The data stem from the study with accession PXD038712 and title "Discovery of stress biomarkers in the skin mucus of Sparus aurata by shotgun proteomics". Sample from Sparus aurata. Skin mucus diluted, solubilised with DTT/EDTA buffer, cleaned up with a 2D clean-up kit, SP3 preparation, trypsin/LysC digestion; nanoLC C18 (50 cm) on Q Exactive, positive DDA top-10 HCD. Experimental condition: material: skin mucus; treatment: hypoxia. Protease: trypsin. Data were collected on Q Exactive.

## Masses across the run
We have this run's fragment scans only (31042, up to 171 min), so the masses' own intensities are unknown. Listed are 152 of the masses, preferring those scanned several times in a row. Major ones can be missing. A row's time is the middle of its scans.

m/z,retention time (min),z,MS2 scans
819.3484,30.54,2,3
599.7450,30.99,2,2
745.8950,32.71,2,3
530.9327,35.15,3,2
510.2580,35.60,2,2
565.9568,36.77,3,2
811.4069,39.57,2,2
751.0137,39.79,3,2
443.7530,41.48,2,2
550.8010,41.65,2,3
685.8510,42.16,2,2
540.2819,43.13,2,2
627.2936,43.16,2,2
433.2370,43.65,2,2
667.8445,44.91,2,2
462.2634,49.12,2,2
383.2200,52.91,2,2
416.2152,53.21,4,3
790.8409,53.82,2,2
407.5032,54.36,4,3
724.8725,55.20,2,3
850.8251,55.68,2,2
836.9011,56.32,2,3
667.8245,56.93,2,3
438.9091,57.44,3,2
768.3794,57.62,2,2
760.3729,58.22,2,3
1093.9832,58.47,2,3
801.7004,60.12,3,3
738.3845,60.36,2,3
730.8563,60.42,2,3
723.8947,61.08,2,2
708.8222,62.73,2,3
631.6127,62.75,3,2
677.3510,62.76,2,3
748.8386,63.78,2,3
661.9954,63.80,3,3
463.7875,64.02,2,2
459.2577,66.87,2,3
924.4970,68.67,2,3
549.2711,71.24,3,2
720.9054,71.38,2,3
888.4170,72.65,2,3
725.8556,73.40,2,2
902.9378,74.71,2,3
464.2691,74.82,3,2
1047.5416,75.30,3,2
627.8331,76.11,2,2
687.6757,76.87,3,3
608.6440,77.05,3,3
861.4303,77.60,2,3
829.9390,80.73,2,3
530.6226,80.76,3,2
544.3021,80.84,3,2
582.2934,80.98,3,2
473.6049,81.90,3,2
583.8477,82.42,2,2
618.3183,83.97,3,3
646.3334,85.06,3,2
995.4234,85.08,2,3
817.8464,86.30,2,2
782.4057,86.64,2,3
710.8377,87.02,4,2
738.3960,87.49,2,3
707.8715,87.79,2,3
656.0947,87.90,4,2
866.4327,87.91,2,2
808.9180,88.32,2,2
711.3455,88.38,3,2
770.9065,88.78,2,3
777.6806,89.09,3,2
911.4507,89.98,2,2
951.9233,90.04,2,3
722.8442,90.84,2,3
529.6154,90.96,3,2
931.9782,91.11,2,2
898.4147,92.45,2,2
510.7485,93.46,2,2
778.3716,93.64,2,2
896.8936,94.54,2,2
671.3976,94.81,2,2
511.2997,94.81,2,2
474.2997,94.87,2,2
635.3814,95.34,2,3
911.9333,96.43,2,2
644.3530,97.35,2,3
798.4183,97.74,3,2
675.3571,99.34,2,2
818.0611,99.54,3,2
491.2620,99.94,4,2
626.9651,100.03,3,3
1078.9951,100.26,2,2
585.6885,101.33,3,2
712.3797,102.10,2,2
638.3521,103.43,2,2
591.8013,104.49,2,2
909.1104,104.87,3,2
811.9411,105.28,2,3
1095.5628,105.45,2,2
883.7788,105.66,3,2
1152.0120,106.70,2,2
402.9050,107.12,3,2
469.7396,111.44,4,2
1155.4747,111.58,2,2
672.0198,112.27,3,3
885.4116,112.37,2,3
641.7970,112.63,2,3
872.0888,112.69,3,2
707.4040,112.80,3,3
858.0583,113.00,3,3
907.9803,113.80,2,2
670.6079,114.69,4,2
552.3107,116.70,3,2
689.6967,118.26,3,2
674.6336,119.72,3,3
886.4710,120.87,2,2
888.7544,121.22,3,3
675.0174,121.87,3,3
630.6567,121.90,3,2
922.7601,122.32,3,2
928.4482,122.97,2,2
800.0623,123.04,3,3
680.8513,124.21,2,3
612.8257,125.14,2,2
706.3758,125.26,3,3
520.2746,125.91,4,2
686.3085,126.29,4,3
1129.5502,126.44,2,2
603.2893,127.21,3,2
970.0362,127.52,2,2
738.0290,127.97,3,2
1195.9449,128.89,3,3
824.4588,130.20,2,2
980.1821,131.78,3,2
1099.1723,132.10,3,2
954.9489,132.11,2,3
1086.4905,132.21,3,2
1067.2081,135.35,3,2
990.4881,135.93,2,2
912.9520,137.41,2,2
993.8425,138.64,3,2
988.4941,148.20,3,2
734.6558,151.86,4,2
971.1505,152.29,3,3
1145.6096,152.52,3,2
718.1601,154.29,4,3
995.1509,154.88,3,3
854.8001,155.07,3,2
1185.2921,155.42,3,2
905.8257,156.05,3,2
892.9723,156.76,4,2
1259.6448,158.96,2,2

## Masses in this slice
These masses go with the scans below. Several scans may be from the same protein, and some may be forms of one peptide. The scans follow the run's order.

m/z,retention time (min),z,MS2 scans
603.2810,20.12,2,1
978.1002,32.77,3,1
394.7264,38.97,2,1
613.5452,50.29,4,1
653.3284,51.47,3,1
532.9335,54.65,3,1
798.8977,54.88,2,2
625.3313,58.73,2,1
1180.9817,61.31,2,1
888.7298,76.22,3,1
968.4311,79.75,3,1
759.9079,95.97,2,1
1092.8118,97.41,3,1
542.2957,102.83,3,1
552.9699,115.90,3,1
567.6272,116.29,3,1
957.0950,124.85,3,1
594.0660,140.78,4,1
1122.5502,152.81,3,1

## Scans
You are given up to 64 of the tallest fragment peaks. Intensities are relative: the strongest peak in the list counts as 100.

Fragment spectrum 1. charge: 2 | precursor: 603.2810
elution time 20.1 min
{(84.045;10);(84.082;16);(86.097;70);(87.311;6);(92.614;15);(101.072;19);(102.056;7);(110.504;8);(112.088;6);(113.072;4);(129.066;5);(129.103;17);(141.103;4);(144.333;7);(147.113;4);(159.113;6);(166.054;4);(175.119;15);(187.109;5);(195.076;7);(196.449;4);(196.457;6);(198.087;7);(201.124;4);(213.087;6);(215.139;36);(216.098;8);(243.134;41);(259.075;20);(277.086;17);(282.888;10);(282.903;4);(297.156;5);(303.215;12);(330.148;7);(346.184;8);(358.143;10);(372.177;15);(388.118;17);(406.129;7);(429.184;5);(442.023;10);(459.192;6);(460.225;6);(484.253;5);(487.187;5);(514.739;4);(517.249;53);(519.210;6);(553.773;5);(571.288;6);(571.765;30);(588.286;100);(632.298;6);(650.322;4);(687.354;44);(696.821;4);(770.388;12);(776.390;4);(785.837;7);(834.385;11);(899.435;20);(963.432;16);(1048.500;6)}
Hits:
* IEEM[Oxidation]VAGNNGR (0.99)
Fragment matches: y6 (588.286); Imm-L/I (86.097); y5 (517.249); y7 (687.354); b2 (243.134); a2 (215.139); EM[Oxidation]-H2O internal (259.075); y9-CH4SO (899.435); AG-CO internal (101.072); EM[Oxidation] internal (277.086); EEM[Oxidation]-H2O internal (388.118); y9 (963.432); y1 (175.119); b3 (372.177); y8-CH4SO (770.388); y8 (834.385); Imm-E-H2O (84.045); y3 (346.184); Imm-E (102.056); EEM[Oxidation] internal (406.129); y4 (460.225); b4 (519.210); Imm-R-NH3 (112.088); p-CH4SO²⁺ (571.288); AG internal (129.066)

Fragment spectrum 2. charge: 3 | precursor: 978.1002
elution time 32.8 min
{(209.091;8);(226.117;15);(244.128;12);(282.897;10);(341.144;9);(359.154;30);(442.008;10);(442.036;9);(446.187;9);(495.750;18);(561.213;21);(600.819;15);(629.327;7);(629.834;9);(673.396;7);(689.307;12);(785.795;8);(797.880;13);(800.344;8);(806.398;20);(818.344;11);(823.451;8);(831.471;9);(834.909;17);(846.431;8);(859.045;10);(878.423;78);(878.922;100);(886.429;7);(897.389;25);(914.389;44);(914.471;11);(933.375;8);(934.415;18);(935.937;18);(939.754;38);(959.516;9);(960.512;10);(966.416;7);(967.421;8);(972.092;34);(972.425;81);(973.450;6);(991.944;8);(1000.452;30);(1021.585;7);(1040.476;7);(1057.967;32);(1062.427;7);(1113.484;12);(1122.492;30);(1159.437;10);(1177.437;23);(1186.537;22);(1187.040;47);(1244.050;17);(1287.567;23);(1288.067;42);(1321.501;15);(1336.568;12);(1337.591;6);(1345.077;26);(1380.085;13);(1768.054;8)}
Hits:
* TDDKDDGEKSDDNLVVDVSNEDPASPR (0.60)
Fragment matches: y9 (972.425); b24²⁺ M+1 (1288.067); p-H2O³⁺ (972.092); b24²⁺ (1287.567); y11 (1186.537); y15²⁺ (806.398); b12 (1321.501); y15-NH3²⁺ (797.880)

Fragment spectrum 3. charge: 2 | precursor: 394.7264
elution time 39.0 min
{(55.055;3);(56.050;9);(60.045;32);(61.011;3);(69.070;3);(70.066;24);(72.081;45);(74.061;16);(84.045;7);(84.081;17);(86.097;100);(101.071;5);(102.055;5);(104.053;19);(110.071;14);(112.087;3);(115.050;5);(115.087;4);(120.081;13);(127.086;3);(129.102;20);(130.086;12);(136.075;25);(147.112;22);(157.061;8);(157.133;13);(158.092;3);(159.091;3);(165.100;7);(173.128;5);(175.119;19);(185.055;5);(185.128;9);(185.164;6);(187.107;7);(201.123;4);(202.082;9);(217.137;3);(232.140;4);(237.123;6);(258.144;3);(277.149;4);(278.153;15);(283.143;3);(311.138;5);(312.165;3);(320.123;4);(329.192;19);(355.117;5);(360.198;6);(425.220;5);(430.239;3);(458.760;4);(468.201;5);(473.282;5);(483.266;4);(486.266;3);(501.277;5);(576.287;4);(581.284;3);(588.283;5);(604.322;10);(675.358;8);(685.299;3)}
Hits:
* IAMLGQR (0.99)
Fragment matches: Imm-L/I (86.097); y1 (175.119); Imm-M (104.053); a2 (157.133); y5 (604.322); b2 (185.128); y6 (675.358); Imm-Q-NH3 (84.045); y3 (360.198); y4 (473.282); Imm-Q (101.071); y1-NH3 (158.092); Imm-R-NH3 (112.087)

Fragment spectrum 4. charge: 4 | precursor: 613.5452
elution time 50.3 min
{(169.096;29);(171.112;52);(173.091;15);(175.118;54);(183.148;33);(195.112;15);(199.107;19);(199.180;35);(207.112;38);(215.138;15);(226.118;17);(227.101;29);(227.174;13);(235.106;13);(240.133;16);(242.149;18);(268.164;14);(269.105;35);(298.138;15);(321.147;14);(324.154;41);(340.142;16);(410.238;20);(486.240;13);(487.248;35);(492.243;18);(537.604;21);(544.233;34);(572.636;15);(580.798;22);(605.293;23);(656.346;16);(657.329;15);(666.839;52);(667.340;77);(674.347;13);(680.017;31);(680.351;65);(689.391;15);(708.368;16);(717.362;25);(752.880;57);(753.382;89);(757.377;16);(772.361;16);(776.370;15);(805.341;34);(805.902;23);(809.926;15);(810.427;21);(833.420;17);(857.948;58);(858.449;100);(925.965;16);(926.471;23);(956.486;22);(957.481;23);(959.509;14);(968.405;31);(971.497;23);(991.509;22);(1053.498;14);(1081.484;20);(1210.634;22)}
Hits:
* NKDDAPAEPSDTPELIRDPNEK (0.90)
Fragment matches: y4 (487.248); b5 (544.233); y14²⁺ (805.902); y10 (1210.634); y14³⁺ (537.604); b2-NH3 (226.118); y11²⁺ (656.346); y13²⁺ (757.377); b6²⁺ (321.147)

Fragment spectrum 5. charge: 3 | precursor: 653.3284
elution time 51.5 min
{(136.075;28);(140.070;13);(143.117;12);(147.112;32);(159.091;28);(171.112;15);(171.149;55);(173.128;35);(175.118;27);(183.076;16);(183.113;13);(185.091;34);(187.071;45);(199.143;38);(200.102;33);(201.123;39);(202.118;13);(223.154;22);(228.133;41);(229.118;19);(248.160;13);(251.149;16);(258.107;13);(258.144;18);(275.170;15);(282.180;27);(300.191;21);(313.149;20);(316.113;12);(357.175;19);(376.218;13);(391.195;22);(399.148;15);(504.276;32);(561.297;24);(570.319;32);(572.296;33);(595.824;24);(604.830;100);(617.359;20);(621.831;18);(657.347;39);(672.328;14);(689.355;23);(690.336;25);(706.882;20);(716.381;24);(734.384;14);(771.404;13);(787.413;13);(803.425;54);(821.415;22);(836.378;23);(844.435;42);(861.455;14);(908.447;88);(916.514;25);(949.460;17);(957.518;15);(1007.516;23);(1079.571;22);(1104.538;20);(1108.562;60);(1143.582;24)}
Hits:
* ETGEEVAVGELGAGGGGAGGRK (0.90)
Fragment matches: y11 (844.435); y16²⁺ (657.347); y14²⁺ (572.296); y1 (147.112); y9 (716.381); y14 (1143.582); y17²⁺ (706.882); y15²⁺ (621.831); b4-H2O (399.148); y12 (957.518); y10 (787.413); y18²⁺ (771.404)
Further peaks fit a co-eluting peptide: LNYLLEEEKR (2+), giving y1 (175.118); b2 (228.133); b3 (391.195); b4 (504.276); y4 (561.297); b5 (617.359); y5 (690.336); y6 (803.425); y8 (1079.571)

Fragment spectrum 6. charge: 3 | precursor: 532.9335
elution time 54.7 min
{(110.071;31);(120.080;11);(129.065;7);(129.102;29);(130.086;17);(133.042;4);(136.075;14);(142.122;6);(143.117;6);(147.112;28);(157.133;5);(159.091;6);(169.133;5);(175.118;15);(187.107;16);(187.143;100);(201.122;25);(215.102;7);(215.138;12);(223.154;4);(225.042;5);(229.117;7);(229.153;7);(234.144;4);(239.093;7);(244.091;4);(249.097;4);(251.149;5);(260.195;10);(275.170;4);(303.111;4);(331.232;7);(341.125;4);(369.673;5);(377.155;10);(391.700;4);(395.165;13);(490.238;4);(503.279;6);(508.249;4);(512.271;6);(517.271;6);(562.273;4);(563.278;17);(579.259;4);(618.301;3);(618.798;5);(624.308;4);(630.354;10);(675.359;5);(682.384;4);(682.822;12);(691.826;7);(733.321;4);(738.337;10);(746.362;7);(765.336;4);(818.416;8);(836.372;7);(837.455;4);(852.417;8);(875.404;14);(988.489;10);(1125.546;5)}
Hits:
* TIEQHIENEGDALK (0.99)
Fragment matches: a2 (187.143); Imm-H (110.071); y1-H2O (129.102); y1 (147.112); y1-NH3 (130.086); y10²⁺ (563.278); y8 (875.404); EQH internal (395.165); b2 (215.138); y12-H2O²⁺ (682.822); y9 (988.489); EQH-H2O internal (377.155); y2 (260.195); y12²⁺ (691.826); y3 (331.232); y7 (746.362); y5 (503.279); HI internal (251.149); y11-NH3²⁺ (618.798); y10 (1125.546); IEQH internal (508.249); HI-CO internal (223.154); EN internal (244.091); y11-H2O²⁺ (618.301)

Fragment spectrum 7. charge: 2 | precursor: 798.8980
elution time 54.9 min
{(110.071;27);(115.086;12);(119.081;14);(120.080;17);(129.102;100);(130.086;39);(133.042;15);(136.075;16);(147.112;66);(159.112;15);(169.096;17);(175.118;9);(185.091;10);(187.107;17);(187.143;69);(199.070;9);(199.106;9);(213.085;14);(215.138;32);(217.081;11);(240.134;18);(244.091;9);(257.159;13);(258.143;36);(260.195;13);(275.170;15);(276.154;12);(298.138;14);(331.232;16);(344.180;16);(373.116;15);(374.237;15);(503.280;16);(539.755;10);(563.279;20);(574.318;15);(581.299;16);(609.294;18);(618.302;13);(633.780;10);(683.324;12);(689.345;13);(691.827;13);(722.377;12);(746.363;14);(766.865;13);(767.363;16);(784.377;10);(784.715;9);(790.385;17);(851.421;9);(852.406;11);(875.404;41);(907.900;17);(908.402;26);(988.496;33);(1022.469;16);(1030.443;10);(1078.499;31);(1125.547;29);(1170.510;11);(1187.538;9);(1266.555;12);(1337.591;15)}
The same neutral mass as scan 6, at another charge and at about the same time. Shared peaks include scan 6's y3, y5, y7, y8, y9, y10, y10²⁺ and y12²⁺.
Hits:
* TIEQHIENEGDALK (0.99)
Fragment matches: y1-H2O (129.102); a2 (187.143); y1 (147.112); y8 (875.404); y1-NH3 (130.086); y9 (988.496); b2 (215.138); y10 (1125.547); Imm-H (110.071); y10²⁺ (563.279); b5 (609.294); p-NH3²⁺ (790.385); a5 (581.299); y3 (331.232); y5 (503.280); b3 (344.180); b12 (1337.591); y7 (746.363); y2 (260.195); y12²⁺ (691.827); y11-H2O²⁺ (618.302); b6 (722.377); b11 (1266.555); b11²⁺ (633.780); b7 (851.421); EN internal (244.091)

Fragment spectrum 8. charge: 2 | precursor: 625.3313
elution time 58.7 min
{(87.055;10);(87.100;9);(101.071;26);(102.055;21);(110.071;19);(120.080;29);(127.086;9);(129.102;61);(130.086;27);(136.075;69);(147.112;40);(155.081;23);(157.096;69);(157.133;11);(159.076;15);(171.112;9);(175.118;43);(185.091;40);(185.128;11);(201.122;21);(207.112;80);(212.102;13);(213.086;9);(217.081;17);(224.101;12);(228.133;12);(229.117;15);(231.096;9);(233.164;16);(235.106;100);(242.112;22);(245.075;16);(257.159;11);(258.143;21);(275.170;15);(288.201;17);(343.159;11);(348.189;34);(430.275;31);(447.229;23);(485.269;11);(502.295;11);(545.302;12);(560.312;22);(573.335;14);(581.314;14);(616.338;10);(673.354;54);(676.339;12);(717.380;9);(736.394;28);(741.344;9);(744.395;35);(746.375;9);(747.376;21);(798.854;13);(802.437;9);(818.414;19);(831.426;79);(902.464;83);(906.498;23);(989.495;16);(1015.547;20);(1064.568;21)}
Hits:
* AYIASAGADALAR (0.99)
Fragment matches: b2 (235.106); y10 (902.464); a2 (207.112); y9 (831.426); Imm-Y (136.075); y7 (673.354); y1 (175.118); y8 (744.395); b3 (348.189); y4 (430.275); y11 (1015.547); AS internal (159.076); y5 (545.302); IA-CO internal (157.133); IA internal (185.128); y6 (616.338)

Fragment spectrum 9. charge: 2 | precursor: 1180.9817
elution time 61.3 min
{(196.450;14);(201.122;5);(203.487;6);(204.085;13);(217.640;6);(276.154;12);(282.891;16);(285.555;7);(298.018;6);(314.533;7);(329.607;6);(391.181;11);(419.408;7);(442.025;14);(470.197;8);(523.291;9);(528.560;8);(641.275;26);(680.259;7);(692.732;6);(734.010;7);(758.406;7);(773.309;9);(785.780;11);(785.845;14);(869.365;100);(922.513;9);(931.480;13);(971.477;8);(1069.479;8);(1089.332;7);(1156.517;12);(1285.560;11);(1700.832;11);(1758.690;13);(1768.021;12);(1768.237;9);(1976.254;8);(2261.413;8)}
Hits:
* ASGGGSANGDDGEESSLPMSYDEK isolated at M+1 (0.85)
* ASGGGSAN[Deamidated]GDDGEESSLPMSYDEK (0.05)
Fragment matches for the first candidate: y7 (869.365); y5 (641.275); y16 (1758.690); y2 (276.154); y10 (1156.517); y11 (1285.560); y3 (391.181); y9 (1069.479); b7-H2O (470.197); SL internal (201.122)

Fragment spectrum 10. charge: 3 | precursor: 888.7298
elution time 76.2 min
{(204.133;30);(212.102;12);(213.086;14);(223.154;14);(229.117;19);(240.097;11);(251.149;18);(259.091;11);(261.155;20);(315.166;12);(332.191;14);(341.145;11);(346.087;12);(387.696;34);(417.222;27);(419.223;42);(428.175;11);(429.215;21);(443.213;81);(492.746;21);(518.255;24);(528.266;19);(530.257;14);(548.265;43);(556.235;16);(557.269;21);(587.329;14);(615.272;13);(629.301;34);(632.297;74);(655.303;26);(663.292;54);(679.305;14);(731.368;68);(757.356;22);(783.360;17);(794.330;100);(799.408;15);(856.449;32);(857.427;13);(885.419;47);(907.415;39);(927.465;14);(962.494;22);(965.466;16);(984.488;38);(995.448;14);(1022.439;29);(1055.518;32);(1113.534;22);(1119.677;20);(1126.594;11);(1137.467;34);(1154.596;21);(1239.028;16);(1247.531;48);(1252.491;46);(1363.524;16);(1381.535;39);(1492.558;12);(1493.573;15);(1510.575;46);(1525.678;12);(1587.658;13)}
Hits:
* VAPYRPDQQVEEDDDLMDESQGK (0.99)
Fragment matches: y7 (794.330); y6 (663.292); y21²⁺ (1247.531); y11 (1252.491); y13 (1510.575); y5 (548.265); y4 (419.223); y8 (907.415); y12 (1381.535); PYRPD internal (629.301); y10 (1137.467); b9 (1055.518); y2 (204.133); y9 (1022.439); PYR internal (417.222); PYRPDQ internal (757.356); b10 (1154.596); b9²⁺ (528.266); VE internal (229.117); y21-NH3²⁺ (1239.028); y12-H2O (1363.524); b7 (799.408); y13-H2O M+1 (1493.573); b5 (587.329); y3 (332.191); PD internal (213.086); b8 (927.465); y5-H2O (530.257); y13-H2O (1492.558); DDD internal (346.087); y3-NH3 (315.166); a10 (1126.594); PDQ internal (341.145); EE internal (259.091)

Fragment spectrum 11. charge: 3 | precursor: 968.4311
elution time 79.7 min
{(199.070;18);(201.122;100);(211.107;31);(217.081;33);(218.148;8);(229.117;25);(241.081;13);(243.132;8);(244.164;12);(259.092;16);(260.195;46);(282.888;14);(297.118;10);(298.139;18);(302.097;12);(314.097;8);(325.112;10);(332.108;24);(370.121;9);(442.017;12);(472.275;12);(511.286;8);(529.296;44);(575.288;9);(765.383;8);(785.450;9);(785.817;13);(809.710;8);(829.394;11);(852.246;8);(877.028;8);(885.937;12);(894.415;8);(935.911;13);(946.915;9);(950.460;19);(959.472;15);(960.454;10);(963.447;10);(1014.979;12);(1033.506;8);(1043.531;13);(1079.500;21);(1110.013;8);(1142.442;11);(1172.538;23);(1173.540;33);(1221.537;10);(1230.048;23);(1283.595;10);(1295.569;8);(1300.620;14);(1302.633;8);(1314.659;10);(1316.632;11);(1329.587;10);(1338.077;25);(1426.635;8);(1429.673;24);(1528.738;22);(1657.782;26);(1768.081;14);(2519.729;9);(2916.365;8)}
Hits:
* EVSEDGEEEELEVEQEEEQKGPDLK (0.99)
Fragment matches: a2 (201.122); y2 (260.195); y5 (529.296); SE internal (217.081); b2-H2O (211.107); y14 (1657.782); b2 (229.117); y23²⁺ (1338.077); y12 (1429.673); SED internal (332.108); y21²⁺ (1230.048); y20²⁺ (1172.538); y13 (1528.738); y18²⁺ (1079.500); y16²⁺ (950.460); SE-H2O internal (199.070); b3-H2O (298.139); EE internal (259.092); y11 (1300.620); EE-H2O internal (241.081); y9 (1043.531); EDG internal (302.097); y4 (472.275); y17²⁺ (1014.979); y15²⁺ (885.937); y14²⁺ (829.394); y11-NH3 (1283.595); y21-NH3²⁺ (1221.537); y7 (785.450); SED-H2O internal (314.097); y5-H2O (511.286); EL internal (243.132)

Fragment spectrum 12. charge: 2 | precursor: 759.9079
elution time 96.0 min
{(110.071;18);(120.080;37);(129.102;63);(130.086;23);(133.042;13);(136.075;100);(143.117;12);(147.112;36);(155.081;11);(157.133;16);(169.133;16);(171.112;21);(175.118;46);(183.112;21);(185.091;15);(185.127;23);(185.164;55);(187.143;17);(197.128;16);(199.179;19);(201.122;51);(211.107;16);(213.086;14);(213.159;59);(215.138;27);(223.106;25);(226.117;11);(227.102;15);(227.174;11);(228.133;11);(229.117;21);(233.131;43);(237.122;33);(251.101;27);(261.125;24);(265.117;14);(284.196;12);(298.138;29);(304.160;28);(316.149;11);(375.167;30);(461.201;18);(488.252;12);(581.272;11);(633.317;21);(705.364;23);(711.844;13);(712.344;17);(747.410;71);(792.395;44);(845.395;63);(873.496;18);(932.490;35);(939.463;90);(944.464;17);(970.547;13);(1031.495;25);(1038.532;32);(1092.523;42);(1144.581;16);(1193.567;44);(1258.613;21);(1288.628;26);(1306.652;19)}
Hits:
* VILTC[Carbamidomethyl]GQPFQSLR (0.99)
Fragment matches: y6 (747.410); b2 (213.159); a2 (185.164); y1 (175.118); y10 (1193.567); y9 (1092.523); Imm-F (120.080); y8 (932.490); LTC[Carbamidomethyl] internal (375.167); y11 (1306.652); b10 (1144.581); Imm-C(cam) (133.042); ILTC[Carbamidomethyl] internal (488.252)

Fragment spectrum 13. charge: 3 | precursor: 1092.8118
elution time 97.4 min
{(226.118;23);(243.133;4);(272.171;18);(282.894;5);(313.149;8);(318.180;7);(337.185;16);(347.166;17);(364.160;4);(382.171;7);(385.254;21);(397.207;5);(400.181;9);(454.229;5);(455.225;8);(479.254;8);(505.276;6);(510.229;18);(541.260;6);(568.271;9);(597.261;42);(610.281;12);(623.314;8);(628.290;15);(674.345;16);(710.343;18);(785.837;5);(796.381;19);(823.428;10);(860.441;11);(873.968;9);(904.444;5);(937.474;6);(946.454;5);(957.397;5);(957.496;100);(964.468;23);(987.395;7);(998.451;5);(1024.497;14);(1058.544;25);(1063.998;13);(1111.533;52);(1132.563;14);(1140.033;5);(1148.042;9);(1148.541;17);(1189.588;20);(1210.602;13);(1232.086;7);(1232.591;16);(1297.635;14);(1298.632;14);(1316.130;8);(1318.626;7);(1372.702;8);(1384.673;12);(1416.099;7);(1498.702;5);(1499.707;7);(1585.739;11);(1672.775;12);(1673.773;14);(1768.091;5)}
Hits:
* GFLEDQDATDHTQQQDEEMTPSVSSDIPR (0.90)
Fragment matches: y9 (957.496); y10 (1058.544); y3 (385.254); y11 (1189.588); y2 (272.171); y6 (674.345); y8 (860.441); y9²⁺ (479.254); b3 (318.180); y12 (1318.626)

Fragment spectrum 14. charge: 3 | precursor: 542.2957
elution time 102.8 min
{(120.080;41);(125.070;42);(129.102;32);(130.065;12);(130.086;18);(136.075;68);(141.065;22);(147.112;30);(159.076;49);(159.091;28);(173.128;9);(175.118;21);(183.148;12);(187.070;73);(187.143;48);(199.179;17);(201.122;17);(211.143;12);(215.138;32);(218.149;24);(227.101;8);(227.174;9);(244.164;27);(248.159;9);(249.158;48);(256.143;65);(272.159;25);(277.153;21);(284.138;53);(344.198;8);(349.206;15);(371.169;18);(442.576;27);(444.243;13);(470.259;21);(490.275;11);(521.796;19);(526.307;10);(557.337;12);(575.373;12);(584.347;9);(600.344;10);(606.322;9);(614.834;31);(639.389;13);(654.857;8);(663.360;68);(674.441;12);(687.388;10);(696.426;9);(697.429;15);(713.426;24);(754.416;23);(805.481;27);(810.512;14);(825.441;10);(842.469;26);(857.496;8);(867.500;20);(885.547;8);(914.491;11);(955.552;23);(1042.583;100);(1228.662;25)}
Hits:
* GEIPWSLELRPEAK (0.99)
Fragment matches: y9 (1042.583); b2 (187.070); y11²⁺ (663.360); PW-CO internal (256.143); PW internal (284.138); a2 (159.076); y1-H2O (129.102); y10²⁺ (614.834); y1 (147.112); Imm-W (159.091); y11³⁺ (442.576); y7 (842.469); a3 (272.159); y10 (1228.662); y6 (713.426); y2 (218.149); y8 (955.552); y9²⁺ (521.796); y1-NH3 (130.086); PWS internal (371.169); y2-NH3 (201.122); y4 (444.243); IP internal (211.143); IP-CO internal (183.148); y7-NH3 (825.441); y5 (600.344); y10-NH3²⁺ (606.322); PE internal (227.101)
Further peaks fit a co-eluting peptide: LYMVLITTK (2+), giving y2 (248.159); b2 (277.153); y3 (349.206); y5 (575.373); y6 (674.441); y7 (805.481)

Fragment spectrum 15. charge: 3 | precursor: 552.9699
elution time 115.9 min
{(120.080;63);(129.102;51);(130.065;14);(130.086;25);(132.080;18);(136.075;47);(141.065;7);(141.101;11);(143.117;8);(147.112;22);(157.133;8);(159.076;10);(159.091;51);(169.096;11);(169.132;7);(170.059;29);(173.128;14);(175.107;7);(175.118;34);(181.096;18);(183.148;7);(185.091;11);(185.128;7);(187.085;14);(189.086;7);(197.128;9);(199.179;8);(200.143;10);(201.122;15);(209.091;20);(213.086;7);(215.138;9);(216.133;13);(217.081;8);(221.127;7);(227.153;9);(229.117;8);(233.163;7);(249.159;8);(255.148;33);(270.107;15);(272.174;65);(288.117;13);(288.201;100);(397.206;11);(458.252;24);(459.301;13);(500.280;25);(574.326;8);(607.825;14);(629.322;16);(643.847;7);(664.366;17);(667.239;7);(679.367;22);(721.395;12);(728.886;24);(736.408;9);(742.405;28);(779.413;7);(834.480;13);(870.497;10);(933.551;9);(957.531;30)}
Hits:
* WIASEISKLEPDLR (0.99)
Fragment matches: y2 (288.201); a2 (272.174); Imm-W (159.091); y1 (175.118); y8 (957.531); y6 (742.405); y4 (500.280); b8²⁺ (458.252); y12²⁺ (679.367); y5 (629.322); ASE-H2O internal (270.107); ASE internal (288.117); y7 (870.497); y11²⁺ (643.847)
Further peaks fit a co-eluting peptide: EPPALDVVIFDGVRK (3+), giving y1 (147.112); y4 (459.301); y5 (574.326); y6 (721.395); y7 (834.480); y8 (933.551)

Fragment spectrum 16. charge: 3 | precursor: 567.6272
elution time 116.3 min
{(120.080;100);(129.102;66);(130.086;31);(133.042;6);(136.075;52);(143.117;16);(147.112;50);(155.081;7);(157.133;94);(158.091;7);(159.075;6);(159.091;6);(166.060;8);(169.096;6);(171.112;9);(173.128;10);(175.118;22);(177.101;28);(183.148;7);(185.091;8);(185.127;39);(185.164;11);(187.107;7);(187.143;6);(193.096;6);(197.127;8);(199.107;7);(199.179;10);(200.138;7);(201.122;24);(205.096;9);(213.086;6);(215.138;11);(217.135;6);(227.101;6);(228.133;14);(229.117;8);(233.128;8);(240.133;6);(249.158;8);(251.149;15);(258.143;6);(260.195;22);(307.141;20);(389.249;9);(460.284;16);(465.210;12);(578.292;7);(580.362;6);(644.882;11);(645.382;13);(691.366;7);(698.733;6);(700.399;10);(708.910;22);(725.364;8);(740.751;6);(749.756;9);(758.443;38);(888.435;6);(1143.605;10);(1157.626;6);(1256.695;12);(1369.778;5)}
Hits:
* EKPTFIPYFISAC[Carbamidomethyl]K (0.99)
Fragment matches: Imm-F (120.080); y1-H2O (129.102); Imm-Y (136.075); y1 (147.112); y1-NH3 (130.086); y2 (307.141); y4 (465.210); y6 (725.364); y5 (578.292); y7 (888.435); b2 (258.143); b2-H2O (240.133); Imm-C(cam) (133.042); b3-H2O²⁺ (169.096)

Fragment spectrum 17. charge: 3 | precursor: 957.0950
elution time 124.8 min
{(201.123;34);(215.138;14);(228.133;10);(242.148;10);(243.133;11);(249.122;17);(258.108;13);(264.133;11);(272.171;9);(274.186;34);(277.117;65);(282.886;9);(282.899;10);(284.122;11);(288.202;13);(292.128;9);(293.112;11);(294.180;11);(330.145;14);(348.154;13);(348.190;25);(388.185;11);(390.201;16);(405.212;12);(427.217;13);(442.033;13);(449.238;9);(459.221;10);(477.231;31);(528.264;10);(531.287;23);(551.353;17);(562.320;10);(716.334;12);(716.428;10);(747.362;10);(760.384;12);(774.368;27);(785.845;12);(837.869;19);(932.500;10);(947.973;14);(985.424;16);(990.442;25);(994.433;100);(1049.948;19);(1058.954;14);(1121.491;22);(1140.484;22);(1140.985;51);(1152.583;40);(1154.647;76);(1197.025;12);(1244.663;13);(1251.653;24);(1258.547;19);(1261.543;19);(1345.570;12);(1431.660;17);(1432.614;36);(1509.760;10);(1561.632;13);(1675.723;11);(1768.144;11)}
Hits:
* SIFEIYEPSELESSHMTDQDNEIR (0.99)
Fragment matches: y17²⁺ (994.433); FE internal (277.117); y19²⁺ M+1 (1140.985); y12 (1432.614); b2 (201.123); b4 (477.231); y6 (774.368); y8 (990.442); b3 (348.190); y4 (531.287); y9 (1121.491); y19²⁺ (1140.484); y18-H2O²⁺ (1049.948); y10 (1258.547); y14²⁺ (837.869); y21²⁺ (1261.543); FE-CO internal (249.122); IFE internal (390.201); y17-H2O²⁺ (985.424); y18²⁺ (1058.954); EI-CO internal (215.138); PSEL internal (427.217); y13 (1561.632); y2 (288.202); y11 (1345.570); y20²⁺ (1197.025); EI internal (243.133); YE internal (293.112); b4-H2O (459.221); a4 (449.238)

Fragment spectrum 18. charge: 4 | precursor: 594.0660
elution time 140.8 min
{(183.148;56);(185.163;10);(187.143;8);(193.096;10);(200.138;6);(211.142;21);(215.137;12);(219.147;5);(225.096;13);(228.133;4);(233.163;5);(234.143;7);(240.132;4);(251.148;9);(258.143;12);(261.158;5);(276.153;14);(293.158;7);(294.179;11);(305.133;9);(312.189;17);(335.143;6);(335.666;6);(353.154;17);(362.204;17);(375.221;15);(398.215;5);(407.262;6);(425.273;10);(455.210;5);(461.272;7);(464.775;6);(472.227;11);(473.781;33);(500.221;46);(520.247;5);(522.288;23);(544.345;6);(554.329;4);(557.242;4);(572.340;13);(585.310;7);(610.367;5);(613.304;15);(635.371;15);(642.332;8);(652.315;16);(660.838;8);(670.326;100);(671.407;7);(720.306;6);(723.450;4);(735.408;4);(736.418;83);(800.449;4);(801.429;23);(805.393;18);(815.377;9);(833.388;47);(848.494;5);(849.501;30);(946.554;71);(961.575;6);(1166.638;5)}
Hits:
* VLLHFIQDSPGDHLPLEDISK (0.90)
Fragment matches: y7 (801.429); a2 (185.163); y12²⁺ (660.838); y2 (234.143); b5 (610.367); b6 (723.450)

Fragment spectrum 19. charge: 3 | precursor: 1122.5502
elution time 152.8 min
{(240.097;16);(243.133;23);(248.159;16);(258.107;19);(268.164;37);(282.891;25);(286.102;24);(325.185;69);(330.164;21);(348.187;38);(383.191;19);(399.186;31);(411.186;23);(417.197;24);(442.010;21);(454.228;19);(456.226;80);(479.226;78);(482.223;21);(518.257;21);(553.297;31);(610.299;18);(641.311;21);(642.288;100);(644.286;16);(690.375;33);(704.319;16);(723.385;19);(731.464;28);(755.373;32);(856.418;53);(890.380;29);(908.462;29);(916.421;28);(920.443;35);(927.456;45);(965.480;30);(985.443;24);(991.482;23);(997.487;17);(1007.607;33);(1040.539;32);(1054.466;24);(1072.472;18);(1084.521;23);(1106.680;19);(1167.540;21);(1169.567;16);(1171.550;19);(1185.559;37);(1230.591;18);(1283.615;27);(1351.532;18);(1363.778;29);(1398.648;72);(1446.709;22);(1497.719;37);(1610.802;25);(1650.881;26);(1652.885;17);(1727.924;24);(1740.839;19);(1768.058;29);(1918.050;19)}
Hits:
* TVSELEQESSLPAVGVELVDNELATLYMNSK (0.90)
Fragment matches: y5 (642.288); y4 (479.226); y12 (1398.648); PAVG internal (325.185); y7 (856.418); y8 (927.456); y3 (348.187); b11-H2O (1185.559); y13 (1497.719); PAV internal (268.164); y6 (755.373); y9 (1040.539); b4-H2O (399.186); PAVGVE internal (553.297); b8 (916.421); y11 (1283.615); y14 (1610.802); b9-H2O (985.443); b4 (417.197); b6-H2O (641.311); SEL internal (330.164); b10-H2O (1072.472)

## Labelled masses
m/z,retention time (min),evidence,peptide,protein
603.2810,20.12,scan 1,IEEM[Oxidation]VAGNNGR,AIG1-type G domain-containing protein (A0A671U0M7)
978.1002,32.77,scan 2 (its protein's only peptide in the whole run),TDDKDDGEKSDDNLVVDVSNEDPASPR (uncertain),"Transducin-like enhancer protein 4 (A0A671XRK3), if the peptide is right (rests on one peptide)"
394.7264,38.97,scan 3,IAMLGQR,AIG1-type G domain-containing protein (A0A671U0M7)
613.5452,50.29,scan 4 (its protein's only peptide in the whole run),NKDDAPAEPSDTPELIRDPNEK,nlrc3l1 (rests on one peptide)
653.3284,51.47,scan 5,ETGEEVAVGELGAGGGGAGGRK,BRD3
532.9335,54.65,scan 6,TIEQHIENEGDALK,a variant or close relative of AIG1-type G domain-containing protein (A0A671U0M7)
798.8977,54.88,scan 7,TIEQHIENEGDALK,a variant or close relative of AIG1-type G domain-containing protein (A0A671U0M7)
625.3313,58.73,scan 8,AYIASAGADALAR,STRN3
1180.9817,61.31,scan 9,ASGGGSANGDDGEESSLPMSYDEK isolated at M+1,BRD3
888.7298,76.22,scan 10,VAPYRPDQQVEEDDDLMDESQGK,SUPT6H
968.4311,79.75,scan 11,EVSEDGEEEELEVEQEEEQKGPDLK,SUPT6H
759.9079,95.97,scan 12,VILTC[Carbamidomethyl]GQPFQSLR,exd3
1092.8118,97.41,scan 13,GFLEDQDATDHTQQQDEEMTPSVSSDIPR,exd3
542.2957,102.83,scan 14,GEIPWSLELRPEAK,PDPK1
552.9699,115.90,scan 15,WIASEISKLEPDLR,prxl2b
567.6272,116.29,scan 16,EKPTFIPYFISAC[Carbamidomethyl]K,SUPT6H
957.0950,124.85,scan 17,SIFEIYEPSELESSHMTDQDNEIR,SUPT6H
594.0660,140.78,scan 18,VLLHFIQDSPGDHLPLEDISK,prxl2b
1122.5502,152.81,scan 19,TVSELEQESSLPAVGVELVDNELATLYMNSK,SUPT6H

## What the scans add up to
- Scans 1, 3, 6 and 7: 3 peptides of AIG1-type G domain-containing protein (A0A671U0M7) or of its close relatives.
- Scans 5 and 9: 2 peptides of Bromodomain containing 3 (BRD3, A0A671TN89). These scans cover residues 251-272 and 520-543 of its 650 residues.
- Scans 10, 11, 16, 17 and 19: 5 peptides of Transcription elongation factor SPT6 (SUPT6H, A0A671U1N2). These scans cover residues 255-278, 481-505, 744-766, 856-886 and 1442-1455 of its 1763 residues.
- Scans 12 and 13: 2 peptides of Exonuclease 3'-5' domain containing 3 (exd3, A0A671WCT5). These scans cover residues 690-702 and 767-795 of its 882 residues.
- Scans 15 and 18: 2 peptides of Prostamide/prostaglandin F synthase (prxl2b, A0A671W319). These scans cover residues 48-61 and 157-177 of its 200 residues.